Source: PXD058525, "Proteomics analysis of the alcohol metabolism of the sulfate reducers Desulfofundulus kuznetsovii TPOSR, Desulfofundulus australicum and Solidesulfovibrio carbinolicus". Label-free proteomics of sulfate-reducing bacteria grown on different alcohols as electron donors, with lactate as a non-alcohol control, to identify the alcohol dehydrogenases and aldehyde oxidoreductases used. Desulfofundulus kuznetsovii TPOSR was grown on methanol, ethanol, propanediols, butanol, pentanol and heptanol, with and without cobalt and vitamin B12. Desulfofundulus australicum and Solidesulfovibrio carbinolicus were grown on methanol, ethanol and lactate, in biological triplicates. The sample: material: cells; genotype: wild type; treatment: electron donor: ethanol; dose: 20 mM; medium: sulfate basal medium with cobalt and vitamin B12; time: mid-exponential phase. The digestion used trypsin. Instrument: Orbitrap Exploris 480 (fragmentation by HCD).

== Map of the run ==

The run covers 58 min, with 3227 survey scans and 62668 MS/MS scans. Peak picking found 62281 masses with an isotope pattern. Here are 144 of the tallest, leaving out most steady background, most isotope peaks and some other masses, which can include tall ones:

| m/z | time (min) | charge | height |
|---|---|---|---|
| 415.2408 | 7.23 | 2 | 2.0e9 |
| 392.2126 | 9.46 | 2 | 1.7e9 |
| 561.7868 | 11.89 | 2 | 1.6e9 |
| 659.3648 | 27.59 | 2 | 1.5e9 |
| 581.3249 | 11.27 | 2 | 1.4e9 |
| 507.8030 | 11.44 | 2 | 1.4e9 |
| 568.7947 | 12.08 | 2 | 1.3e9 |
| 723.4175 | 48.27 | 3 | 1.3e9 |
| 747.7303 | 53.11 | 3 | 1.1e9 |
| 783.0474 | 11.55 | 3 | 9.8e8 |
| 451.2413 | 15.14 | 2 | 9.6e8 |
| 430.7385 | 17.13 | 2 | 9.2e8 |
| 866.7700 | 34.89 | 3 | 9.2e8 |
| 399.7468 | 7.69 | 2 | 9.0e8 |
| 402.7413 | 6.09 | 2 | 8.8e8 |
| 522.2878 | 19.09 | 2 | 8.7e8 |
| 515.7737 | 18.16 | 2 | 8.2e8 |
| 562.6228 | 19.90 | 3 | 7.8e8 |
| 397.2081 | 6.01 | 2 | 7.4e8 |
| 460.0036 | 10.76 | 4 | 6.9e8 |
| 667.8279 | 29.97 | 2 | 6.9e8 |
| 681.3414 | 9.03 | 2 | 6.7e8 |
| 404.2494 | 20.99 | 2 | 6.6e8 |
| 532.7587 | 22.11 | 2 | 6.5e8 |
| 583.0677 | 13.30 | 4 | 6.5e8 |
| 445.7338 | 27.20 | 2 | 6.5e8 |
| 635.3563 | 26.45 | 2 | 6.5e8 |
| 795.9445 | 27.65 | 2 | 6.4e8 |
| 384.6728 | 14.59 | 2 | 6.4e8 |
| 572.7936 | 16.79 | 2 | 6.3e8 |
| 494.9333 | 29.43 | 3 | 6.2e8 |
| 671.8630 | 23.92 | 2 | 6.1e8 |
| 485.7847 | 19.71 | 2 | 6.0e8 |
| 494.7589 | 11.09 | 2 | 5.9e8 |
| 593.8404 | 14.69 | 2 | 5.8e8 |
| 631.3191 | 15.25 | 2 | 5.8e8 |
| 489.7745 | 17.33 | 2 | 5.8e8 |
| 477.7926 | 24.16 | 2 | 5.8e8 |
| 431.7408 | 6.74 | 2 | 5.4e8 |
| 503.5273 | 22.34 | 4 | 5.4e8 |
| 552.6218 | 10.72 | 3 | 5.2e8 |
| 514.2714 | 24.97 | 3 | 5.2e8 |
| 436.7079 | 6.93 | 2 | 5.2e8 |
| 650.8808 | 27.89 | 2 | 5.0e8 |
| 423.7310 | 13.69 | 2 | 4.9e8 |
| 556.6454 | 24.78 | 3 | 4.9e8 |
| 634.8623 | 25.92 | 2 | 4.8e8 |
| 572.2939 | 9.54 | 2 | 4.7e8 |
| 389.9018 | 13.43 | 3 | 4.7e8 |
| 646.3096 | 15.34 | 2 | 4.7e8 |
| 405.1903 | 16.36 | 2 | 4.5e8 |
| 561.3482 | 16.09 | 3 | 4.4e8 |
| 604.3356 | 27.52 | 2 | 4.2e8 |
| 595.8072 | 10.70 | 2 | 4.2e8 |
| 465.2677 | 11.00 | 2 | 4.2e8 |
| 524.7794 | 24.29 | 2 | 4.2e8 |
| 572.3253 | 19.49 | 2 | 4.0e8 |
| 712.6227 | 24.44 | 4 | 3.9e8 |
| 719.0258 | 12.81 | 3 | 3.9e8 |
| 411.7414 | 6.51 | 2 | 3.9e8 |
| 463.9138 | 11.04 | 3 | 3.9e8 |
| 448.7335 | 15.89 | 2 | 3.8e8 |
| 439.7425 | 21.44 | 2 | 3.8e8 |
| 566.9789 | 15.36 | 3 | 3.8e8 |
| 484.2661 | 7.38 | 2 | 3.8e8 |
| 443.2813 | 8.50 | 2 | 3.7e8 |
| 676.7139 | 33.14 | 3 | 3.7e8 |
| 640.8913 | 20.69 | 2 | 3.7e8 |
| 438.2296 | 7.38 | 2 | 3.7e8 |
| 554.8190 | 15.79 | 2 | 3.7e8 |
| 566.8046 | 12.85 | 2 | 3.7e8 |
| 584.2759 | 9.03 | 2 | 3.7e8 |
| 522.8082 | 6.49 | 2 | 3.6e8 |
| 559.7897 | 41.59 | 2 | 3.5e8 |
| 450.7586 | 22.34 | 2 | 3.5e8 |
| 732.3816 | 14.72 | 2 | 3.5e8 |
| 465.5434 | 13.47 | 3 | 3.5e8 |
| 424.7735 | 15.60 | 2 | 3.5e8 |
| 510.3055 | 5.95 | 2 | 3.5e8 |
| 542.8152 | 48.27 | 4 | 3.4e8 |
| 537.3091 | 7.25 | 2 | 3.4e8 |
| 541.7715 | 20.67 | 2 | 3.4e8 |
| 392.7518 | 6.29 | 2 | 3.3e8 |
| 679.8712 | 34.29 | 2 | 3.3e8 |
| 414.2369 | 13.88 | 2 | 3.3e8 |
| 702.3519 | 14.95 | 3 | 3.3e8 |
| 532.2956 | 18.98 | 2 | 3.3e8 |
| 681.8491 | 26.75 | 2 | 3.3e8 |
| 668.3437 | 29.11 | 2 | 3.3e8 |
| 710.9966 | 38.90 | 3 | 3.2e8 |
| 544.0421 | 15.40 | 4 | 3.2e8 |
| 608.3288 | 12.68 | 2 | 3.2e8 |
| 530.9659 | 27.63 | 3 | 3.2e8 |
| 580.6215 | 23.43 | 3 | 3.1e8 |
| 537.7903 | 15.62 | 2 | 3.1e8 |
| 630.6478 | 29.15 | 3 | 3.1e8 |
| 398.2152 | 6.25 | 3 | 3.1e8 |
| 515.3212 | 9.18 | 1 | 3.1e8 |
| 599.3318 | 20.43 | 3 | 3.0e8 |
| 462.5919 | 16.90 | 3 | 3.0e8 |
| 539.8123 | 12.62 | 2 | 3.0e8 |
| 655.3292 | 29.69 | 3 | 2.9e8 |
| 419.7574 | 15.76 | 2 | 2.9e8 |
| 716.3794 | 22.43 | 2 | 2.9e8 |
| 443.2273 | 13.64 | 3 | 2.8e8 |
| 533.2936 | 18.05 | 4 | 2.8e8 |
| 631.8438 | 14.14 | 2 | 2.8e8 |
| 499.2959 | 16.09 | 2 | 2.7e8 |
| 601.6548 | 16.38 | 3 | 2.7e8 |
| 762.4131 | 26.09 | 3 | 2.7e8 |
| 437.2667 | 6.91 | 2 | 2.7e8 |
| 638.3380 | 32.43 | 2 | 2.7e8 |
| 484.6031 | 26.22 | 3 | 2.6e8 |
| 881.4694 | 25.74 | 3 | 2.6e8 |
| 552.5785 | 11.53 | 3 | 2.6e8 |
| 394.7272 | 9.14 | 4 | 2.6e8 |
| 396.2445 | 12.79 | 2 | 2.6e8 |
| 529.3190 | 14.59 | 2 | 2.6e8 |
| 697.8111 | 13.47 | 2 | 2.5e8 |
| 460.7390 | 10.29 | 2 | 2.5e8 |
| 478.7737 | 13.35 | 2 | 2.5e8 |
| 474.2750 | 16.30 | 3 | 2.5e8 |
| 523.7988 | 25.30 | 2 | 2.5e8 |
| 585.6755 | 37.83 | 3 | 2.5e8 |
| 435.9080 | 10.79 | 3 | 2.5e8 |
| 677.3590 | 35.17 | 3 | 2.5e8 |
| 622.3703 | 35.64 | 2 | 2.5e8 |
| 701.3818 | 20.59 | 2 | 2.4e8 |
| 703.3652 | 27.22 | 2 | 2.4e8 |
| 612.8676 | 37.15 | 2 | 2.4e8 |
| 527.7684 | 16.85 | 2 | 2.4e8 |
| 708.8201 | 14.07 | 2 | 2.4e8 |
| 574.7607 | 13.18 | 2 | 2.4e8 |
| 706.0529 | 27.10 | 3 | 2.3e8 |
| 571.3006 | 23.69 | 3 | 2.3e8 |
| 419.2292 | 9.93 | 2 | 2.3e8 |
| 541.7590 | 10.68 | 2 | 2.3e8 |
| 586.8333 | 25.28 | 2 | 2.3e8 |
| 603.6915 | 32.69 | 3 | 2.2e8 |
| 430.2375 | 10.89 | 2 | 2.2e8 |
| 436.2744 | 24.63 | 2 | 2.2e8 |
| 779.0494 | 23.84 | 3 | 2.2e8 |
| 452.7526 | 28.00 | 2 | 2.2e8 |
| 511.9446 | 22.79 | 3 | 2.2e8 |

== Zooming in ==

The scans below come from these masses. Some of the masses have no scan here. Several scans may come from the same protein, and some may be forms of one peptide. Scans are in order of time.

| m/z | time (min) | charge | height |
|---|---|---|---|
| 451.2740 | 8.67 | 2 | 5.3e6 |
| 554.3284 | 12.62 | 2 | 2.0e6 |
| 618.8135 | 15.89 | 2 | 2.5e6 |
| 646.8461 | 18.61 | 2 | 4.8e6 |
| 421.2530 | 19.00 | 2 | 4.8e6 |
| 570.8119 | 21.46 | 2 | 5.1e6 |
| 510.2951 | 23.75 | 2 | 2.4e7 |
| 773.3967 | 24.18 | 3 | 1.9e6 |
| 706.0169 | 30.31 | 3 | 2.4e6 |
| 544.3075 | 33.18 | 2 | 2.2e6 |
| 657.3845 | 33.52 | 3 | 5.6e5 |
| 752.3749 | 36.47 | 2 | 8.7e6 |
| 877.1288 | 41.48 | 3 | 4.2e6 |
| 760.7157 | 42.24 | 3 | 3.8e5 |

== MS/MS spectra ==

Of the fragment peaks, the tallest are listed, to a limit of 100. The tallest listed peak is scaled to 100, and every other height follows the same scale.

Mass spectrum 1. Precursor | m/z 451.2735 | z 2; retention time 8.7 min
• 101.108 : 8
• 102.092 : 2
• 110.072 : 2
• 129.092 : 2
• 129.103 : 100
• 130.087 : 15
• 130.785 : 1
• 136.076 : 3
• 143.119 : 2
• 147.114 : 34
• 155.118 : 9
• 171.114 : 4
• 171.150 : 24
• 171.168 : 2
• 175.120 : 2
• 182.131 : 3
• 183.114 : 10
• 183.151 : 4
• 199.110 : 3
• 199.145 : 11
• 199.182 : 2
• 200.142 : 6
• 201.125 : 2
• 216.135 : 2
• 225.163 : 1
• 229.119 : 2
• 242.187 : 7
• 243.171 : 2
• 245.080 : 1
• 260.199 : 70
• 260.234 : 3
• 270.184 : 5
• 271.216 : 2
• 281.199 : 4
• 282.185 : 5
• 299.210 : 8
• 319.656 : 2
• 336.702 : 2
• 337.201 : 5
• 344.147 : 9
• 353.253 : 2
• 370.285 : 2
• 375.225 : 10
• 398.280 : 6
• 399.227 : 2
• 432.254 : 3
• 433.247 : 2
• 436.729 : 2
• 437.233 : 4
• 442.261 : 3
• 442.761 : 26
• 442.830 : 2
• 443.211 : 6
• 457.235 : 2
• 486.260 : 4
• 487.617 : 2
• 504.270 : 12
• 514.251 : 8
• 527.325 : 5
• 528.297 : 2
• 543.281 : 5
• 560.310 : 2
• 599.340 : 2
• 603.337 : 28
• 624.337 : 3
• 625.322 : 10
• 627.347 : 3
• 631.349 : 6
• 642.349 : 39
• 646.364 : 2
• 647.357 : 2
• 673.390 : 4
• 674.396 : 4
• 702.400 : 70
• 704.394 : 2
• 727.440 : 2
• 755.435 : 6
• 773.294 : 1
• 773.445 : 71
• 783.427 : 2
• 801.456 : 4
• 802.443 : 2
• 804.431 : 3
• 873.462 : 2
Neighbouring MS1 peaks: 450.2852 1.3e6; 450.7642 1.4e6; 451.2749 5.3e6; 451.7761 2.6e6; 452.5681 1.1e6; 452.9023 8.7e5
Best match: KAVVEDLK
Chance of being right: 99%
Source protein: Valine--tRNA ligase (valS, A0A4P6HFE9, Solidesulfovibrio carbinolicus)
Assignments: 101.108 -> a1, 129.103 -> y1-H2O, 130.087 -> y1-NH3, 143.119 -> internal-AV-CO, 147.114 -> y1, 171.114 -> internal-AV, 171.150 -> internal-VV-CO, 182.131 -> b2-H2O, 183.114 -> b2-NH3, 199.145 -> internal-VV, 200.142 -> b2, 201.125 -> internal-VE-CO, 229.119 -> internal-VE, 242.187 -> y2-H2O, 243.171 -> y2-NH3, 245.080 -> internal-ED, 260.199 -> y2, 270.184 -> internal-AVV, 271.216 -> a3, 281.199 -> b3-H2O, 282.185 -> b3-NH3, 299.210 -> b3, 344.147 -> internal-VED, 370.285 -> a4, 375.225 -> y3, 398.280 -> b4, 399.227 -> internal-AVVE, 442.761 -> precursor-NH3^2, 457.235 -> internal-VEDL, 486.260 -> y4-H2O, 504.270 -> y4, 527.325 -> b5, 603.337 -> y5, 624.337 -> b6-H2O, 625.322 -> b6-NH3, 642.349 -> b6, 702.400 -> y6, 727.440 -> a7, 755.435 -> b7, 773.445 -> y7

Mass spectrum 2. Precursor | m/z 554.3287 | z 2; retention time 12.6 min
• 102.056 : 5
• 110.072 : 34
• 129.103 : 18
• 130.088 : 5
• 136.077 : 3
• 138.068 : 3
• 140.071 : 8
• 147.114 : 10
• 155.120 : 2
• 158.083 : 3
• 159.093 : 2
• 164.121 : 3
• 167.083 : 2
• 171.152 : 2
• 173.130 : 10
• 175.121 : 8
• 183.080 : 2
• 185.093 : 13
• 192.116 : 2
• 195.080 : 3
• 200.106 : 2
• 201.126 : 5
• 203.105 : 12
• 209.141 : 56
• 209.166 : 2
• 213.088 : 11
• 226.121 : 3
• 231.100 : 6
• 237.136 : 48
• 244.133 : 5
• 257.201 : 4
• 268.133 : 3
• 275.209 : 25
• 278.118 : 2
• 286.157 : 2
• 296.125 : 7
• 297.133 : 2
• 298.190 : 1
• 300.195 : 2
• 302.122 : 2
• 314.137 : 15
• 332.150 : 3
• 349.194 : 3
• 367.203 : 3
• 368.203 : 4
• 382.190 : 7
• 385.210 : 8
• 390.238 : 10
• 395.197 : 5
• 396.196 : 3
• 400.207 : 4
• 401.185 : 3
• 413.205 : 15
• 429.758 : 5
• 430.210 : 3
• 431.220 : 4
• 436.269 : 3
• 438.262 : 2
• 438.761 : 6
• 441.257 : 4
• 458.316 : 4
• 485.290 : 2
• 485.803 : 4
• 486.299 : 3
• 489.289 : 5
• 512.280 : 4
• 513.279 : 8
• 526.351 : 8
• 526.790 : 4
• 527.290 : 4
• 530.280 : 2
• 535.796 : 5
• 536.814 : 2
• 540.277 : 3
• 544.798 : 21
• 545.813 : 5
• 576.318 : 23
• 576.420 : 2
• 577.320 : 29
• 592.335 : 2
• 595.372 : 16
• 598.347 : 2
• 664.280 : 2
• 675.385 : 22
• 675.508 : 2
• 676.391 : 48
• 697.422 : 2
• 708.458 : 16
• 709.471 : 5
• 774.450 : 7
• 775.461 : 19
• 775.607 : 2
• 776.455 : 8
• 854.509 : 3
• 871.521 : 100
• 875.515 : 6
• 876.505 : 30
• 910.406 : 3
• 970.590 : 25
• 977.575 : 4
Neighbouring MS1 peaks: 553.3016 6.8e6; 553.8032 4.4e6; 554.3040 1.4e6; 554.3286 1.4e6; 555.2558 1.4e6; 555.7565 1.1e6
Best match: HVYIHALVR
Chance of being right: 99%
Source protein: Valine--tRNA ligase (valS, A0A4P6HFE9, Solidesulfovibrio carbinolicus)
Assignments: 110.072 -> imm H, 136.077 -> imm Y, 175.121 -> y1, 209.141 -> a2, 237.136 -> b2, 298.190 -> y5^2, 382.190 -> b3-H2O, 400.207 -> b3, 436.269 -> y7^2, 458.316 -> y4, 485.290 -> a4, 485.803 -> y8^2, 513.279 -> b4, 545.813 -> precursor-NH3^2, 595.372 -> y5, 708.458 -> y6, 854.509 -> y7-NH3, 871.521 -> y7, 970.590 -> y8
Probable second peptide in the scan: ETTVVWDKK (2+), giving 147.114 -> y1, 231.100 -> b2, 275.209 -> y2, 332.150 -> b3, 390.238 -> y3, 431.220 -> b4, 576.318 -> y4, 675.385 -> y5

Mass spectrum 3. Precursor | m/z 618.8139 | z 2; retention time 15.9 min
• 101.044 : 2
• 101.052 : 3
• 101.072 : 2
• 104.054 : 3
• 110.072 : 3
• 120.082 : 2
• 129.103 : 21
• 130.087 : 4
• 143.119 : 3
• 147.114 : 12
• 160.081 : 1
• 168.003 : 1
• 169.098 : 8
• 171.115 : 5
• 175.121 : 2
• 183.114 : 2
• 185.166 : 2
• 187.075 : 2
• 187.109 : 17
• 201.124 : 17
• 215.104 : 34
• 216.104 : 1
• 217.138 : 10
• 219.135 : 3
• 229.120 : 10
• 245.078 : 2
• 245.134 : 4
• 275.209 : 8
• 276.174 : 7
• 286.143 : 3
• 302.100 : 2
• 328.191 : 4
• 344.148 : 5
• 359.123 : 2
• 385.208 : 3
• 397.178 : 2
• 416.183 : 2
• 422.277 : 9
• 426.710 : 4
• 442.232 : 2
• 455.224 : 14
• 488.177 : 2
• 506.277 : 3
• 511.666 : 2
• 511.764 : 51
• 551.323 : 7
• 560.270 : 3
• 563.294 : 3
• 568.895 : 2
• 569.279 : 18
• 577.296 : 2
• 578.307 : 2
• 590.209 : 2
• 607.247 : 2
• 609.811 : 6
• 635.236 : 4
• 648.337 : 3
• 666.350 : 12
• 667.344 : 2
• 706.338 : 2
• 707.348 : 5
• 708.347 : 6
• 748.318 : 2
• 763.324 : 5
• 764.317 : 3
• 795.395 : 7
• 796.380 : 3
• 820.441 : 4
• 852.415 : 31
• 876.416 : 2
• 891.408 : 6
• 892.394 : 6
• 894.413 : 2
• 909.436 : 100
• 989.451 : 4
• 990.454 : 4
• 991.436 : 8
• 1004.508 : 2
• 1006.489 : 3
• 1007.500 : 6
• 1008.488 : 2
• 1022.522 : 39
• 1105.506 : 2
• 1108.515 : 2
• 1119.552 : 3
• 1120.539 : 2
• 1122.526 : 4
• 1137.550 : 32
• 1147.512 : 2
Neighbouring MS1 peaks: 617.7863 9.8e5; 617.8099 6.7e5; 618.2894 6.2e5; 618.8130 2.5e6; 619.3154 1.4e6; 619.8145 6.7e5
Best match: VDLGGEDEFKK
Chance of being right: 99%
Source protein: Valine--tRNA ligase (valS, A0A4P6HFE9, Solidesulfovibrio carbinolicus)
Assignments: 120.082 -> imm F, 129.103 -> y1-H2O, 130.087 -> y1-NH3, 143.119 -> internal-LG-CO, 147.114 -> y1, 171.115 -> internal-LG, 187.109 -> a2, 201.124 -> internal-DL-CO, 215.104 -> b2, 229.120 -> internal-DL, 245.078 -> internal-ED, 275.209 -> y2, 276.174 -> internal-FK, 286.143 -> internal-DLG, 302.100 -> internal-GED, 328.191 -> b3, 359.123 -> internal-GGED, 385.208 -> b4, 422.277 -> y3, 426.710 -> y7^2, 442.232 -> b5, 455.224 -> y8^2, 511.764 -> y9^2, 551.323 -> y4, 560.270 -> y10-H2O^2, 569.279 -> y10^2, 609.811 -> precursor-H2O^2, 648.337 -> y5-H2O, 666.350 -> y5, 795.395 -> y6, 852.415 -> y7, 909.436 -> y8, 1004.508 -> y9-H2O, 1022.522 -> y9, 1137.550 -> y10

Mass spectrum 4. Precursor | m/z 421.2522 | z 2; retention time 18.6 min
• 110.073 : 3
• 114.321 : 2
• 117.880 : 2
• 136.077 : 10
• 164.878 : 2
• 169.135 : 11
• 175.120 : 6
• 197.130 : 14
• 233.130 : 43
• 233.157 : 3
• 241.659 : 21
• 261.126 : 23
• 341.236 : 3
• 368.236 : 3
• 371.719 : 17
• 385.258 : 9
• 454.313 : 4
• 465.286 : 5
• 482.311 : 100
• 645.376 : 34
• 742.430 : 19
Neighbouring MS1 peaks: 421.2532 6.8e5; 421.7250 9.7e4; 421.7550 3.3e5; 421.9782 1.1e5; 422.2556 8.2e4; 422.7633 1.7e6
Best match: VPYPPLR
Chance of being right: 99%
Source protein: Valine--tRNA ligase (valS, A0A4P6HFE9, Solidesulfovibrio carbinolicus)
Assignments: 136.077 -> imm Y, 169.135 -> a2, 175.120 -> y1, 197.130 -> b2, 233.130 -> internal-PY-CO, 241.659 -> y4^2, 261.126 -> internal-PY, 371.719 -> y6^2, 385.258 -> y3, 465.286 -> y4-NH3, 482.311 -> y4, 645.376 -> y5, 742.430 -> y6

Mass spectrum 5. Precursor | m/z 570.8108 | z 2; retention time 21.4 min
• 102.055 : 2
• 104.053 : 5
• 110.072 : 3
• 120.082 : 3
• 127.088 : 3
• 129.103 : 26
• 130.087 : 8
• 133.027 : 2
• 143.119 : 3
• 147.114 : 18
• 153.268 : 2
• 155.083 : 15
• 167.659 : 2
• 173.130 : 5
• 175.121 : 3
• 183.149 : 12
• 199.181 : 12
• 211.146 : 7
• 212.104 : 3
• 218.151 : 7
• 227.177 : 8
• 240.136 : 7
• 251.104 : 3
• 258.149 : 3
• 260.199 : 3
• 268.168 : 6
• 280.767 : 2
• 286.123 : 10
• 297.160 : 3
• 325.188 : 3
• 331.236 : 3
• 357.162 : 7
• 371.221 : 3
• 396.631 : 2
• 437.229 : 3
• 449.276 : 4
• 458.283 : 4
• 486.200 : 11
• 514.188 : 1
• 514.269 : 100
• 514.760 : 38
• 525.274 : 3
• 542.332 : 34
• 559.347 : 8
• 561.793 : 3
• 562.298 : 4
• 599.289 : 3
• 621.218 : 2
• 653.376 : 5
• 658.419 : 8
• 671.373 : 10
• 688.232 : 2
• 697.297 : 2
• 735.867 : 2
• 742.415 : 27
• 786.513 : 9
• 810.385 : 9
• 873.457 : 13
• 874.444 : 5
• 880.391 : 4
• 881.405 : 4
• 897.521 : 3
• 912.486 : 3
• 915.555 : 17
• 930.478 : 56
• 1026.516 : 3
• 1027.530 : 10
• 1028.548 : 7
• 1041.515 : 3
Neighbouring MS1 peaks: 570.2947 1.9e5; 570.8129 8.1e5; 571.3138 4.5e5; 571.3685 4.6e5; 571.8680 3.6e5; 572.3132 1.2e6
Best match: LPGMAEPNLAK
Chance of being right: 99%
Source protein: Valine--tRNA ligase (valS, A0A4P6HFE9, Solidesulfovibrio carbinolicus)
Assignments: 102.055 -> imm E, 104.053 -> imm M, 127.088 -> internal-PG-CO, 129.103 -> y1-H2O, 130.087 -> y1-NH3, 147.114 -> y1, 155.083 -> internal-PG, 183.149 -> a2, 211.146 -> b2, 212.104 -> internal-PN, 218.151 -> y2, 268.168 -> b3, 286.123 -> internal-PGM, 325.188 -> internal-PNL, 331.236 -> y3, 357.162 -> internal-PGMA, 437.229 -> y8^2, 514.269 -> y10^2, 542.332 -> y5, 562.298 -> precursor-NH3^2, 599.289 -> b6, 671.373 -> y6, 742.415 -> y7, 810.385 -> b8, 873.457 -> y8, 930.478 -> y9, 1027.530 -> y10
Probable second peptide in the scan: LLEKVGILEK (2+), giving 227.177 -> b2, 559.347 -> y5, 658.419 -> y6, 786.513 -> y7, 915.555 -> y8

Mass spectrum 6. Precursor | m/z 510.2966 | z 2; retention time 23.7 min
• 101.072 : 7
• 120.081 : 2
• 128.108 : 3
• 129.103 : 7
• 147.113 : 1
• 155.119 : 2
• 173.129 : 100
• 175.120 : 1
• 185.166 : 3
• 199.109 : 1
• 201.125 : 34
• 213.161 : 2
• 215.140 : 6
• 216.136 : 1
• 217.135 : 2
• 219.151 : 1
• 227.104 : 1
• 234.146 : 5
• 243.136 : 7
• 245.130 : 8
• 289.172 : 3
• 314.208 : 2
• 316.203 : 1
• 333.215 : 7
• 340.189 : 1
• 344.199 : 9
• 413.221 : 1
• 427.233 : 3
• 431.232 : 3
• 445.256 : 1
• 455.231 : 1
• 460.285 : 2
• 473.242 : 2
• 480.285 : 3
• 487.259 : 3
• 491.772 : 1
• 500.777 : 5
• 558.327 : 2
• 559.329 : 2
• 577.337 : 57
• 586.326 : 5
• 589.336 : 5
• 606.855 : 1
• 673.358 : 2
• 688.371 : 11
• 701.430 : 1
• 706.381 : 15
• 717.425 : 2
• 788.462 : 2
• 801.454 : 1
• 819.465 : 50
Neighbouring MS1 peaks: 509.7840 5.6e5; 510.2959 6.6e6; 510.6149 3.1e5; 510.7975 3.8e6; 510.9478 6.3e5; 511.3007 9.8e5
Best match: TVIEPFVSK
Chance of being right: 99%
Source protein: Valine--tRNA ligase (valS, A0A4P6HFE9, Solidesulfovibrio carbinolicus)
Assignments: 120.081 -> imm F, 129.103 -> y1-H2O, 147.113 -> y1, 173.129 -> a2, 185.166 -> internal-VI-CO, 199.109 -> internal-EP-CO, 201.125 -> b2, 213.161 -> internal-VI, 215.140 -> internal-IE-CO, 216.136 -> y2-H2O, 217.135 -> internal-PF-CO, 227.104 -> internal-EP, 234.146 -> y2, 243.136 -> internal-IE, 245.130 -> internal-PF, 289.172 -> y5^2, 314.208 -> b3, 333.215 -> y3, 340.189 -> internal-IEP, 344.199 -> internal-PFV, 431.232 -> internal-PFVS, 473.242 -> internal-EPFV, 480.285 -> y4, 487.259 -> internal-IEPF, 559.329 -> y5-H2O, 577.337 -> y5, 688.371 -> y6-H2O, 706.381 -> y6, 801.454 -> y7-H2O, 819.465 -> y7

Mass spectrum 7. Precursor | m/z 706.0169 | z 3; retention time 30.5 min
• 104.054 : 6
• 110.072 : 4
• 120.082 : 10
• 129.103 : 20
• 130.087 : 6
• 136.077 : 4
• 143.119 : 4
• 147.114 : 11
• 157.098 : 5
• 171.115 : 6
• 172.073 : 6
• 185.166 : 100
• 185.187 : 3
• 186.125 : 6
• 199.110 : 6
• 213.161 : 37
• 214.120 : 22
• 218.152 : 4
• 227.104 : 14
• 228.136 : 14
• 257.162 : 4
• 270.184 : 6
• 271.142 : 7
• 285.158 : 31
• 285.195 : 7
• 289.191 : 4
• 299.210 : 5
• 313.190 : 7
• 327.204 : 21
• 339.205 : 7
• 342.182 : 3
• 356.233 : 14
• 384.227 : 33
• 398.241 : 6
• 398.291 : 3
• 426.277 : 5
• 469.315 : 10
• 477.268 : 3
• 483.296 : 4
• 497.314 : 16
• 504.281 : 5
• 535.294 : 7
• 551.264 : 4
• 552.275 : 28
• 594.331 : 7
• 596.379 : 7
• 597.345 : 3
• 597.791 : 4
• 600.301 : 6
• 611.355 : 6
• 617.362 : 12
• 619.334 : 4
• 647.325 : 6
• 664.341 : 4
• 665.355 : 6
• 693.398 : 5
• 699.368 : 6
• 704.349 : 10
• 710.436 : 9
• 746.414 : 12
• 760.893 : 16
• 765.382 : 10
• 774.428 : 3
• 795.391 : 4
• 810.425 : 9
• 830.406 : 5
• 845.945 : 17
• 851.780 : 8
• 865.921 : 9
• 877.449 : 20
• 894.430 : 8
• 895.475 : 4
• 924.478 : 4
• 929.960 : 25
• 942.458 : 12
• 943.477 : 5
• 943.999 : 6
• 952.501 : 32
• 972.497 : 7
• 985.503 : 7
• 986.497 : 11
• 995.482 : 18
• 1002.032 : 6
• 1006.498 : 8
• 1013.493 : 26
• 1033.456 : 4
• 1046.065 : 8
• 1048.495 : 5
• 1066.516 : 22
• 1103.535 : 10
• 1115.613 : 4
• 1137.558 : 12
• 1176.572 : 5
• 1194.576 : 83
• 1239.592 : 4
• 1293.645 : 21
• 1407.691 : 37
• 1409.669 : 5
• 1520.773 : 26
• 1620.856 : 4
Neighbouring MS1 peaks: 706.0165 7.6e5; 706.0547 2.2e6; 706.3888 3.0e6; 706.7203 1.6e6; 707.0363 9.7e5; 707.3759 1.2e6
Best match: FALMHVADGAPEMELSQAAK
Chance of being right: 99%
Source protein: Valine--tRNA ligase (valS, A0A4P6HFE9, Solidesulfovibrio carbinolicus)
Assignments: 104.054 -> imm M, 110.072 -> imm H, 120.082 -> imm F, 129.103 -> y1-H2O, 130.087 -> y1-NH3, 147.114 -> y1, 218.152 -> y2, 289.191 -> y3, 504.281 -> y5, 552.275 -> y10^2, 600.301 -> b5, 617.362 -> y6, 699.368 -> b6, 746.414 -> y7, 877.449 -> y8, 942.458 -> b9, 985.503 -> a10, 995.482 -> b10-H2O, 1006.498 -> y9, 1013.493 -> b10, 1103.535 -> y10, 1239.592 -> b12
Probable second peptide in the scan: IVGGVAVINVGAATETEMKEK (3+), giving 213.161 -> b2, 270.184 -> b3, 327.204 -> b4, 426.277 -> b5, 497.314 -> b6, 535.294 -> y4, 596.379 -> b7, 664.341 -> y5, 765.382 -> y6, 894.430 -> y7, 1066.516 -> y9, 1137.558 -> y10, 1194.576 -> y11, 1293.645 -> y12, 1407.691 -> y13, 1520.773 -> y14

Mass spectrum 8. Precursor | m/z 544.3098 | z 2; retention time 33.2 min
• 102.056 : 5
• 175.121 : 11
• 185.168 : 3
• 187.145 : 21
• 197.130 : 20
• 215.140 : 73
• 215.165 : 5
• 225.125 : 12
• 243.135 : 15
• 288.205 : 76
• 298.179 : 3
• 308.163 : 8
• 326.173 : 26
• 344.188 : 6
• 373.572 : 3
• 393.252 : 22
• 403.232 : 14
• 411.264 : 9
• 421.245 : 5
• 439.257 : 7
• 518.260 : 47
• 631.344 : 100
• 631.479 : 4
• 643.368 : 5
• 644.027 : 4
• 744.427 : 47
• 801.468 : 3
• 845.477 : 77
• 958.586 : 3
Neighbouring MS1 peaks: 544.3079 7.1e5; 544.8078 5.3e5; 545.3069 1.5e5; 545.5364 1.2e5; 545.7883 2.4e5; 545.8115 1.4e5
Best match: ELTLLDDIR
Chance of being right: 99%
Source protein: Valine--tRNA ligase (valS, A0A4P6HFE9, Solidesulfovibrio carbinolicus)
Assignments: 102.056 -> a1, 175.121 -> y1, 215.140 -> a2, 225.125 -> b2-H2O, 243.135 -> b2, 288.205 -> y2, 326.173 -> b3-H2O, 403.232 -> y3, 439.257 -> b4-H2O, 518.260 -> y4, 631.344 -> y5, 744.427 -> y6, 845.477 -> y7

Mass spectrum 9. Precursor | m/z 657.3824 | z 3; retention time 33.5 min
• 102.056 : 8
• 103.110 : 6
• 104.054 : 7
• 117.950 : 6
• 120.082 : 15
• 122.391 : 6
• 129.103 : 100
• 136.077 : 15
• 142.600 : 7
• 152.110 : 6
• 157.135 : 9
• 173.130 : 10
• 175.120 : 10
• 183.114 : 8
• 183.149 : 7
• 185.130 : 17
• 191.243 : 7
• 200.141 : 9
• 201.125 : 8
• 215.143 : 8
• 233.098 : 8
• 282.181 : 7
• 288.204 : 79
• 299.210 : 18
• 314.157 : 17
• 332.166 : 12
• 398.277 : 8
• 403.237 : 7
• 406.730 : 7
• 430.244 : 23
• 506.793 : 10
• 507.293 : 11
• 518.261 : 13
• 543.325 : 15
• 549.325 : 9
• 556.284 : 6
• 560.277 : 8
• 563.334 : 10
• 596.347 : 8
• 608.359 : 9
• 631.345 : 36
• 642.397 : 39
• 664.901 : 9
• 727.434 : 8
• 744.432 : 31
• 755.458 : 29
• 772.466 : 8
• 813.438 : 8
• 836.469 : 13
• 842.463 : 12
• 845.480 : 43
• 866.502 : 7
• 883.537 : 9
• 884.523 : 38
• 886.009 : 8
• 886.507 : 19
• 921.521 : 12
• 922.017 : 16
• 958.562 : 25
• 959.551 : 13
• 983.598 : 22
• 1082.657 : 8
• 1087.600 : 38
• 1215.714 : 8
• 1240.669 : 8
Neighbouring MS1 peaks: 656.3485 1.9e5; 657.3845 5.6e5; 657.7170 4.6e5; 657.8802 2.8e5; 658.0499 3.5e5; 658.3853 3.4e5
Compared with scan 8, the neutral mass is about 882.52 Da heavier. The peaks in common include scan 8's y1, y2, y3, y4, y5, y6 and y7.
Best match: KAVVEDLKELTLLDDIR
Chance of being right: 99%
Source protein: Valine--tRNA ligase (valS, A0A4P6HFE9, Solidesulfovibrio carbinolicus)
Assignments: 102.056 -> imm E, 175.120 -> y1, 183.114 -> b2-NH3, 200.141 -> b2, 215.143 -> internal-LT, 282.181 -> b3-NH3, 288.204 -> y2, 299.210 -> b3, 398.277 -> b4, 403.237 -> y3, 506.793 -> b9^2, 507.293 -> b9^2 iso1, 518.261 -> y4, 563.334 -> b10^2, 608.359 -> y10^2, 631.345 -> y5, 664.901 -> y11^2, 744.432 -> y6, 836.469 -> y14^2, 845.480 -> y7, 866.502 -> b8-NH3, 883.537 -> b8, 886.009 -> y15^2, 921.521 -> y16^2, 922.017 -> y16^2 iso1, 958.562 -> y8, 1087.600 -> y9, 1215.714 -> y10

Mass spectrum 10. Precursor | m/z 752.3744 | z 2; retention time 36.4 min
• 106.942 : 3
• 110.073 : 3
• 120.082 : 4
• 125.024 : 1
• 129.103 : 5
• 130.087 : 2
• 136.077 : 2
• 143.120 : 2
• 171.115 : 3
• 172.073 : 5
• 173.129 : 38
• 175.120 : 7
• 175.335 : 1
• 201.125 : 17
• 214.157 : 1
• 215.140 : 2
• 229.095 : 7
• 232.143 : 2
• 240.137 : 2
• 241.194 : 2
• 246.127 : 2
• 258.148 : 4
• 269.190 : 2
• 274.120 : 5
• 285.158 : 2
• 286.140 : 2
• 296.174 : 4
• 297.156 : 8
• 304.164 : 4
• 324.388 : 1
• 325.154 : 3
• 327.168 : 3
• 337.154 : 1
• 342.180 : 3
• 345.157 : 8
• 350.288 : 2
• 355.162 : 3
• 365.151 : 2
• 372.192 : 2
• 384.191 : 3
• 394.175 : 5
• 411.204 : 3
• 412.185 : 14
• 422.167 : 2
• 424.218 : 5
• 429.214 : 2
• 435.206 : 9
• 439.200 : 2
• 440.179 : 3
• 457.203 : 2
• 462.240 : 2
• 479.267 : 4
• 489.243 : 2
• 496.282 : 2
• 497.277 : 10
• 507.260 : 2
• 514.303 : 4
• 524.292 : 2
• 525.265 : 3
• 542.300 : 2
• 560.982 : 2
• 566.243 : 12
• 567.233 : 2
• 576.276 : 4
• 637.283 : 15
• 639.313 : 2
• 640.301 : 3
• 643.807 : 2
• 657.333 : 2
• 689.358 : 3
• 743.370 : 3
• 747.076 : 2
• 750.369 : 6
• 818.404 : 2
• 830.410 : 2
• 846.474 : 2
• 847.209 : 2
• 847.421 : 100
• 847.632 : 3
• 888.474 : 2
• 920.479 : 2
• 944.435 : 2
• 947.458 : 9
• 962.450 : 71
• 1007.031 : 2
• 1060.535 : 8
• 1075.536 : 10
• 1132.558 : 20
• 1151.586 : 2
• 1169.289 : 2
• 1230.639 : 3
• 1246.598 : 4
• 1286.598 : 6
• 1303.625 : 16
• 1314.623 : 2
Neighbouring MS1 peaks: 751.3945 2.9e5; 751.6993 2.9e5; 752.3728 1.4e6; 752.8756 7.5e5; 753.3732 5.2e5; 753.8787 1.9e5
Best match: SLGNGIDPLAMMER
Chance of being right: 99%
Source protein: Valine--tRNA ligase (valS, A0A4P6HFE9, Solidesulfovibrio carbinolicus)
Assignments: 143.120 -> internal-LG-CO, 171.115 -> internal-LG, 172.073 -> internal-GN, 173.129 -> a2, 175.120 -> y1, 201.125 -> b2, 229.095 -> internal-GNG, 240.137 -> b3-H2O, 258.148 -> b3, 285.158 -> internal-LGN, 286.140 -> internal-GID, 304.164 -> y2, 342.180 -> internal-LGNG, 355.162 -> b4-NH3, 372.192 -> b4, 411.204 -> b5-H2O, 412.185 -> b5-NH3, 424.218 -> y7^2, 429.214 -> b5, 435.206 -> y3, 514.303 -> a6, 524.292 -> b6-H2O, 525.265 -> b6-NH3, 542.300 -> b6, 566.243 -> y4, 637.283 -> y5, 639.313 -> b7-H2O, 640.301 -> b7-NH3, 643.807 -> y12-NH3^2, 657.333 -> b7, 743.370 -> precursor-H2O^2, 750.369 -> y6, 847.421 -> y7, 920.479 -> b10-H2O, 944.435 -> y8-H2O, 962.450 -> y8, 1075.536 -> y9, 1132.558 -> y10, 1246.598 -> y11, 1286.598 -> y12-NH3, 1303.625 -> y12

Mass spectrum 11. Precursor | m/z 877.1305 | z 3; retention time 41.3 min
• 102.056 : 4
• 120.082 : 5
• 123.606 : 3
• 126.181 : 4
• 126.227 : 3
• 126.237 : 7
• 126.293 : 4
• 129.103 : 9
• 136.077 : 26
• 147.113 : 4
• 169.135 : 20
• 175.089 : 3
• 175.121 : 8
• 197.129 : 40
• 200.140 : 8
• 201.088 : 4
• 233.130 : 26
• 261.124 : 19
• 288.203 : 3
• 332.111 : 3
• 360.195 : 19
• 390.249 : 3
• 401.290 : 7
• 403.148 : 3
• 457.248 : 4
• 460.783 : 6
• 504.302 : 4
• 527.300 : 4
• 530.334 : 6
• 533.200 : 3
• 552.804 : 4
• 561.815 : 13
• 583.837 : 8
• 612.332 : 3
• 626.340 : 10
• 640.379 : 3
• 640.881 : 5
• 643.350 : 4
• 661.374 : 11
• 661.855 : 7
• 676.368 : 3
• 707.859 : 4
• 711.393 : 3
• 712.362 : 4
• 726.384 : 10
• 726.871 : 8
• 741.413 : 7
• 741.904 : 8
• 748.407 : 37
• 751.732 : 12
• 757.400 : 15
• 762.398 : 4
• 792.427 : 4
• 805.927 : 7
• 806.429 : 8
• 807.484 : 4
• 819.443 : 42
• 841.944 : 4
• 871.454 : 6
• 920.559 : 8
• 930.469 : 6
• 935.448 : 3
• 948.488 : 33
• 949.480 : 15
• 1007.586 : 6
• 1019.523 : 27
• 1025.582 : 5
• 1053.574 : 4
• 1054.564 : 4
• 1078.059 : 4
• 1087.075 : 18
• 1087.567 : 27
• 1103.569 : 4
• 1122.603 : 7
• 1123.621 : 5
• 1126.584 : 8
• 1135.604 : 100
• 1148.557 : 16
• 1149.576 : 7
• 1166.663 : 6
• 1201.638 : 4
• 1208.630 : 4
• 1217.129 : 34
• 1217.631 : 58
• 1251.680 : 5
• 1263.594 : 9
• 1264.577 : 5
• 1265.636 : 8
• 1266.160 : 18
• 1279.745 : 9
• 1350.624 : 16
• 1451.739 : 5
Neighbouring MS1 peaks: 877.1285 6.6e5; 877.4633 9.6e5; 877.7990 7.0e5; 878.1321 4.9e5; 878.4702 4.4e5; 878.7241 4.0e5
Against scan 4, the neutral mass is about 1787.88 Da heavier. Recurring here: that scan's b2 and y1. Shifted by that mass, divided by the ion's charge: that scan's y4^2 to 1135.604 (y20^2 here).
Best match: VPYPPLRTELISDEAEASMELLR
Chance of being right: 99%
Source protein: Valine--tRNA ligase (valS, A0A4P6HFE9, Solidesulfovibrio carbinolicus)
Assignments: 102.056 -> imm E, 136.077 -> imm Y, 169.135 -> a2, 175.121 -> y1, 197.129 -> b2, 201.088 -> internal-EA, 233.130 -> internal-PY-CO, 261.124 -> internal-PY, 288.203 -> y2, 332.111 -> internal-SDE, 360.195 -> b3, 401.290 -> y3, 403.148 -> internal-SDEA, 457.248 -> b4, 527.300 -> b9^2, 530.334 -> y4, 583.837 -> b10^2, 640.379 -> b11^2, 661.374 -> y5, 741.413 -> b13^2, 748.407 -> y6, 757.400 -> y20^3, 805.927 -> b14^2, 806.429 -> b14^2 iso1, 819.443 -> y7, 871.454 -> precursor-NH3^3, 930.469 -> y8-H2O, 948.488 -> y8, 1019.523 -> y9, 1025.582 -> a9, 1053.574 -> b9, 1078.059 -> y19-H2O^2, 1087.075 -> y19^2, 1087.567 -> y19^2 iso1, 1126.584 -> y20-H2O^2, 1135.604 -> y20^2, 1148.557 -> y10, 1166.663 -> b10, 1208.630 -> y21-NH3^2, 1217.129 -> y21^2, 1217.631 -> y21^2 iso1, 1263.594 -> y11, 1279.745 -> b11, 1350.624 -> y12

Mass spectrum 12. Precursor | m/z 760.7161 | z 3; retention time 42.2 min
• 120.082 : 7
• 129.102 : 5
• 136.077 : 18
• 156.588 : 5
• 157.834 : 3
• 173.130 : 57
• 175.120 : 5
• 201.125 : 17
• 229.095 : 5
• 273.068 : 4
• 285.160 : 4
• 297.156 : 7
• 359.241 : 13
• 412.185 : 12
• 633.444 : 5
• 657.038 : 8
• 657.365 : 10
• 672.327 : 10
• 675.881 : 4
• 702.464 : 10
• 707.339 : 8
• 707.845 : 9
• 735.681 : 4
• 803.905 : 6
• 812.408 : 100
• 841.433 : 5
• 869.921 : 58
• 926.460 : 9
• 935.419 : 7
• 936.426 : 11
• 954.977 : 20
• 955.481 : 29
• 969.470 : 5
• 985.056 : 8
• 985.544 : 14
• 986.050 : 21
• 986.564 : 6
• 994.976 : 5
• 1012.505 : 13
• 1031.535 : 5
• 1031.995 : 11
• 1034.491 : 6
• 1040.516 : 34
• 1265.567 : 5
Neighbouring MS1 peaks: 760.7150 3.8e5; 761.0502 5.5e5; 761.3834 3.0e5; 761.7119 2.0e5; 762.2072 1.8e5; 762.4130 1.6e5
Relative to scan 10, the neutral mass is about 776.39 Da heavier. The peaks in common include that scan's b2 and y1. Moved by the same mass, divided by the ion's charge: scan 10's y7^2 to 812.408 (y14^2 here).
Best match: SLGNGIDPLAMMERYGTDALR
Chance of being right: 90%
Source protein: Valine--tRNA ligase (valS, A0A4P6HFE9, Solidesulfovibrio carbinolicus)
Assignments: 136.077 -> imm Y, 173.130 -> a2, 175.120 -> y1, 201.125 -> b2, 229.095 -> internal-GNG, 285.160 -> internal-LGN, 359.241 -> y3, 412.185 -> b5-NH3, 707.339 -> y12^2, 707.845 -> y12^2 iso1, 812.408 -> y14^2, 869.921 -> y15^2, 926.460 -> y16^2, 954.977 -> y17^2, 955.481 -> y17^2 iso1, 1031.995 -> y19-NH3^2, 1040.516 -> y19^2

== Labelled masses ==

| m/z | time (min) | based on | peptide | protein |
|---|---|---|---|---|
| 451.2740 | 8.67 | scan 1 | KAVVEDLK | valS |
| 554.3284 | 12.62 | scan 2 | HVYIHALVR | valS |
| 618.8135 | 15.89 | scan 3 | VDLGGEDEFKK | valS |
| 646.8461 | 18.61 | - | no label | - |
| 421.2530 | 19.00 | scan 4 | VPYPPLR | valS |
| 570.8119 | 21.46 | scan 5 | LPGMAEPNLAK | valS |
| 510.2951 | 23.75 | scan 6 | TVIEPFVSK | valS |
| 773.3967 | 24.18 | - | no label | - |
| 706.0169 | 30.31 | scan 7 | FALMHVADGAPEMELSQAAK | valS |
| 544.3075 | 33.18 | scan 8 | ELTLLDDIR | valS |
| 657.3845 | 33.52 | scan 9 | KAVVEDLKELTLLDDIR | valS |
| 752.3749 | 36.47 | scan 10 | SLGNGIDPLAMMER | valS |
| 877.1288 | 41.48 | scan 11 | VPYPPLRTELISDEAEASMELLR | valS |
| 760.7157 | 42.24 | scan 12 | SLGNGIDPLAMMERYGTDALR | valS |

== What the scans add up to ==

- Scans 1, 2, 3, 4, 5, 6, 7, 8, 9, 10, 11 and 12: 12 peptides of Valine--tRNA ligase (valS, A0A4P6HFE9, Solidesulfovibrio carbinolicus). These scans cover residues 323-339, 353-361, 513-521, 531-551, 587-606, 659-669 and 702-735 of its 888 residues.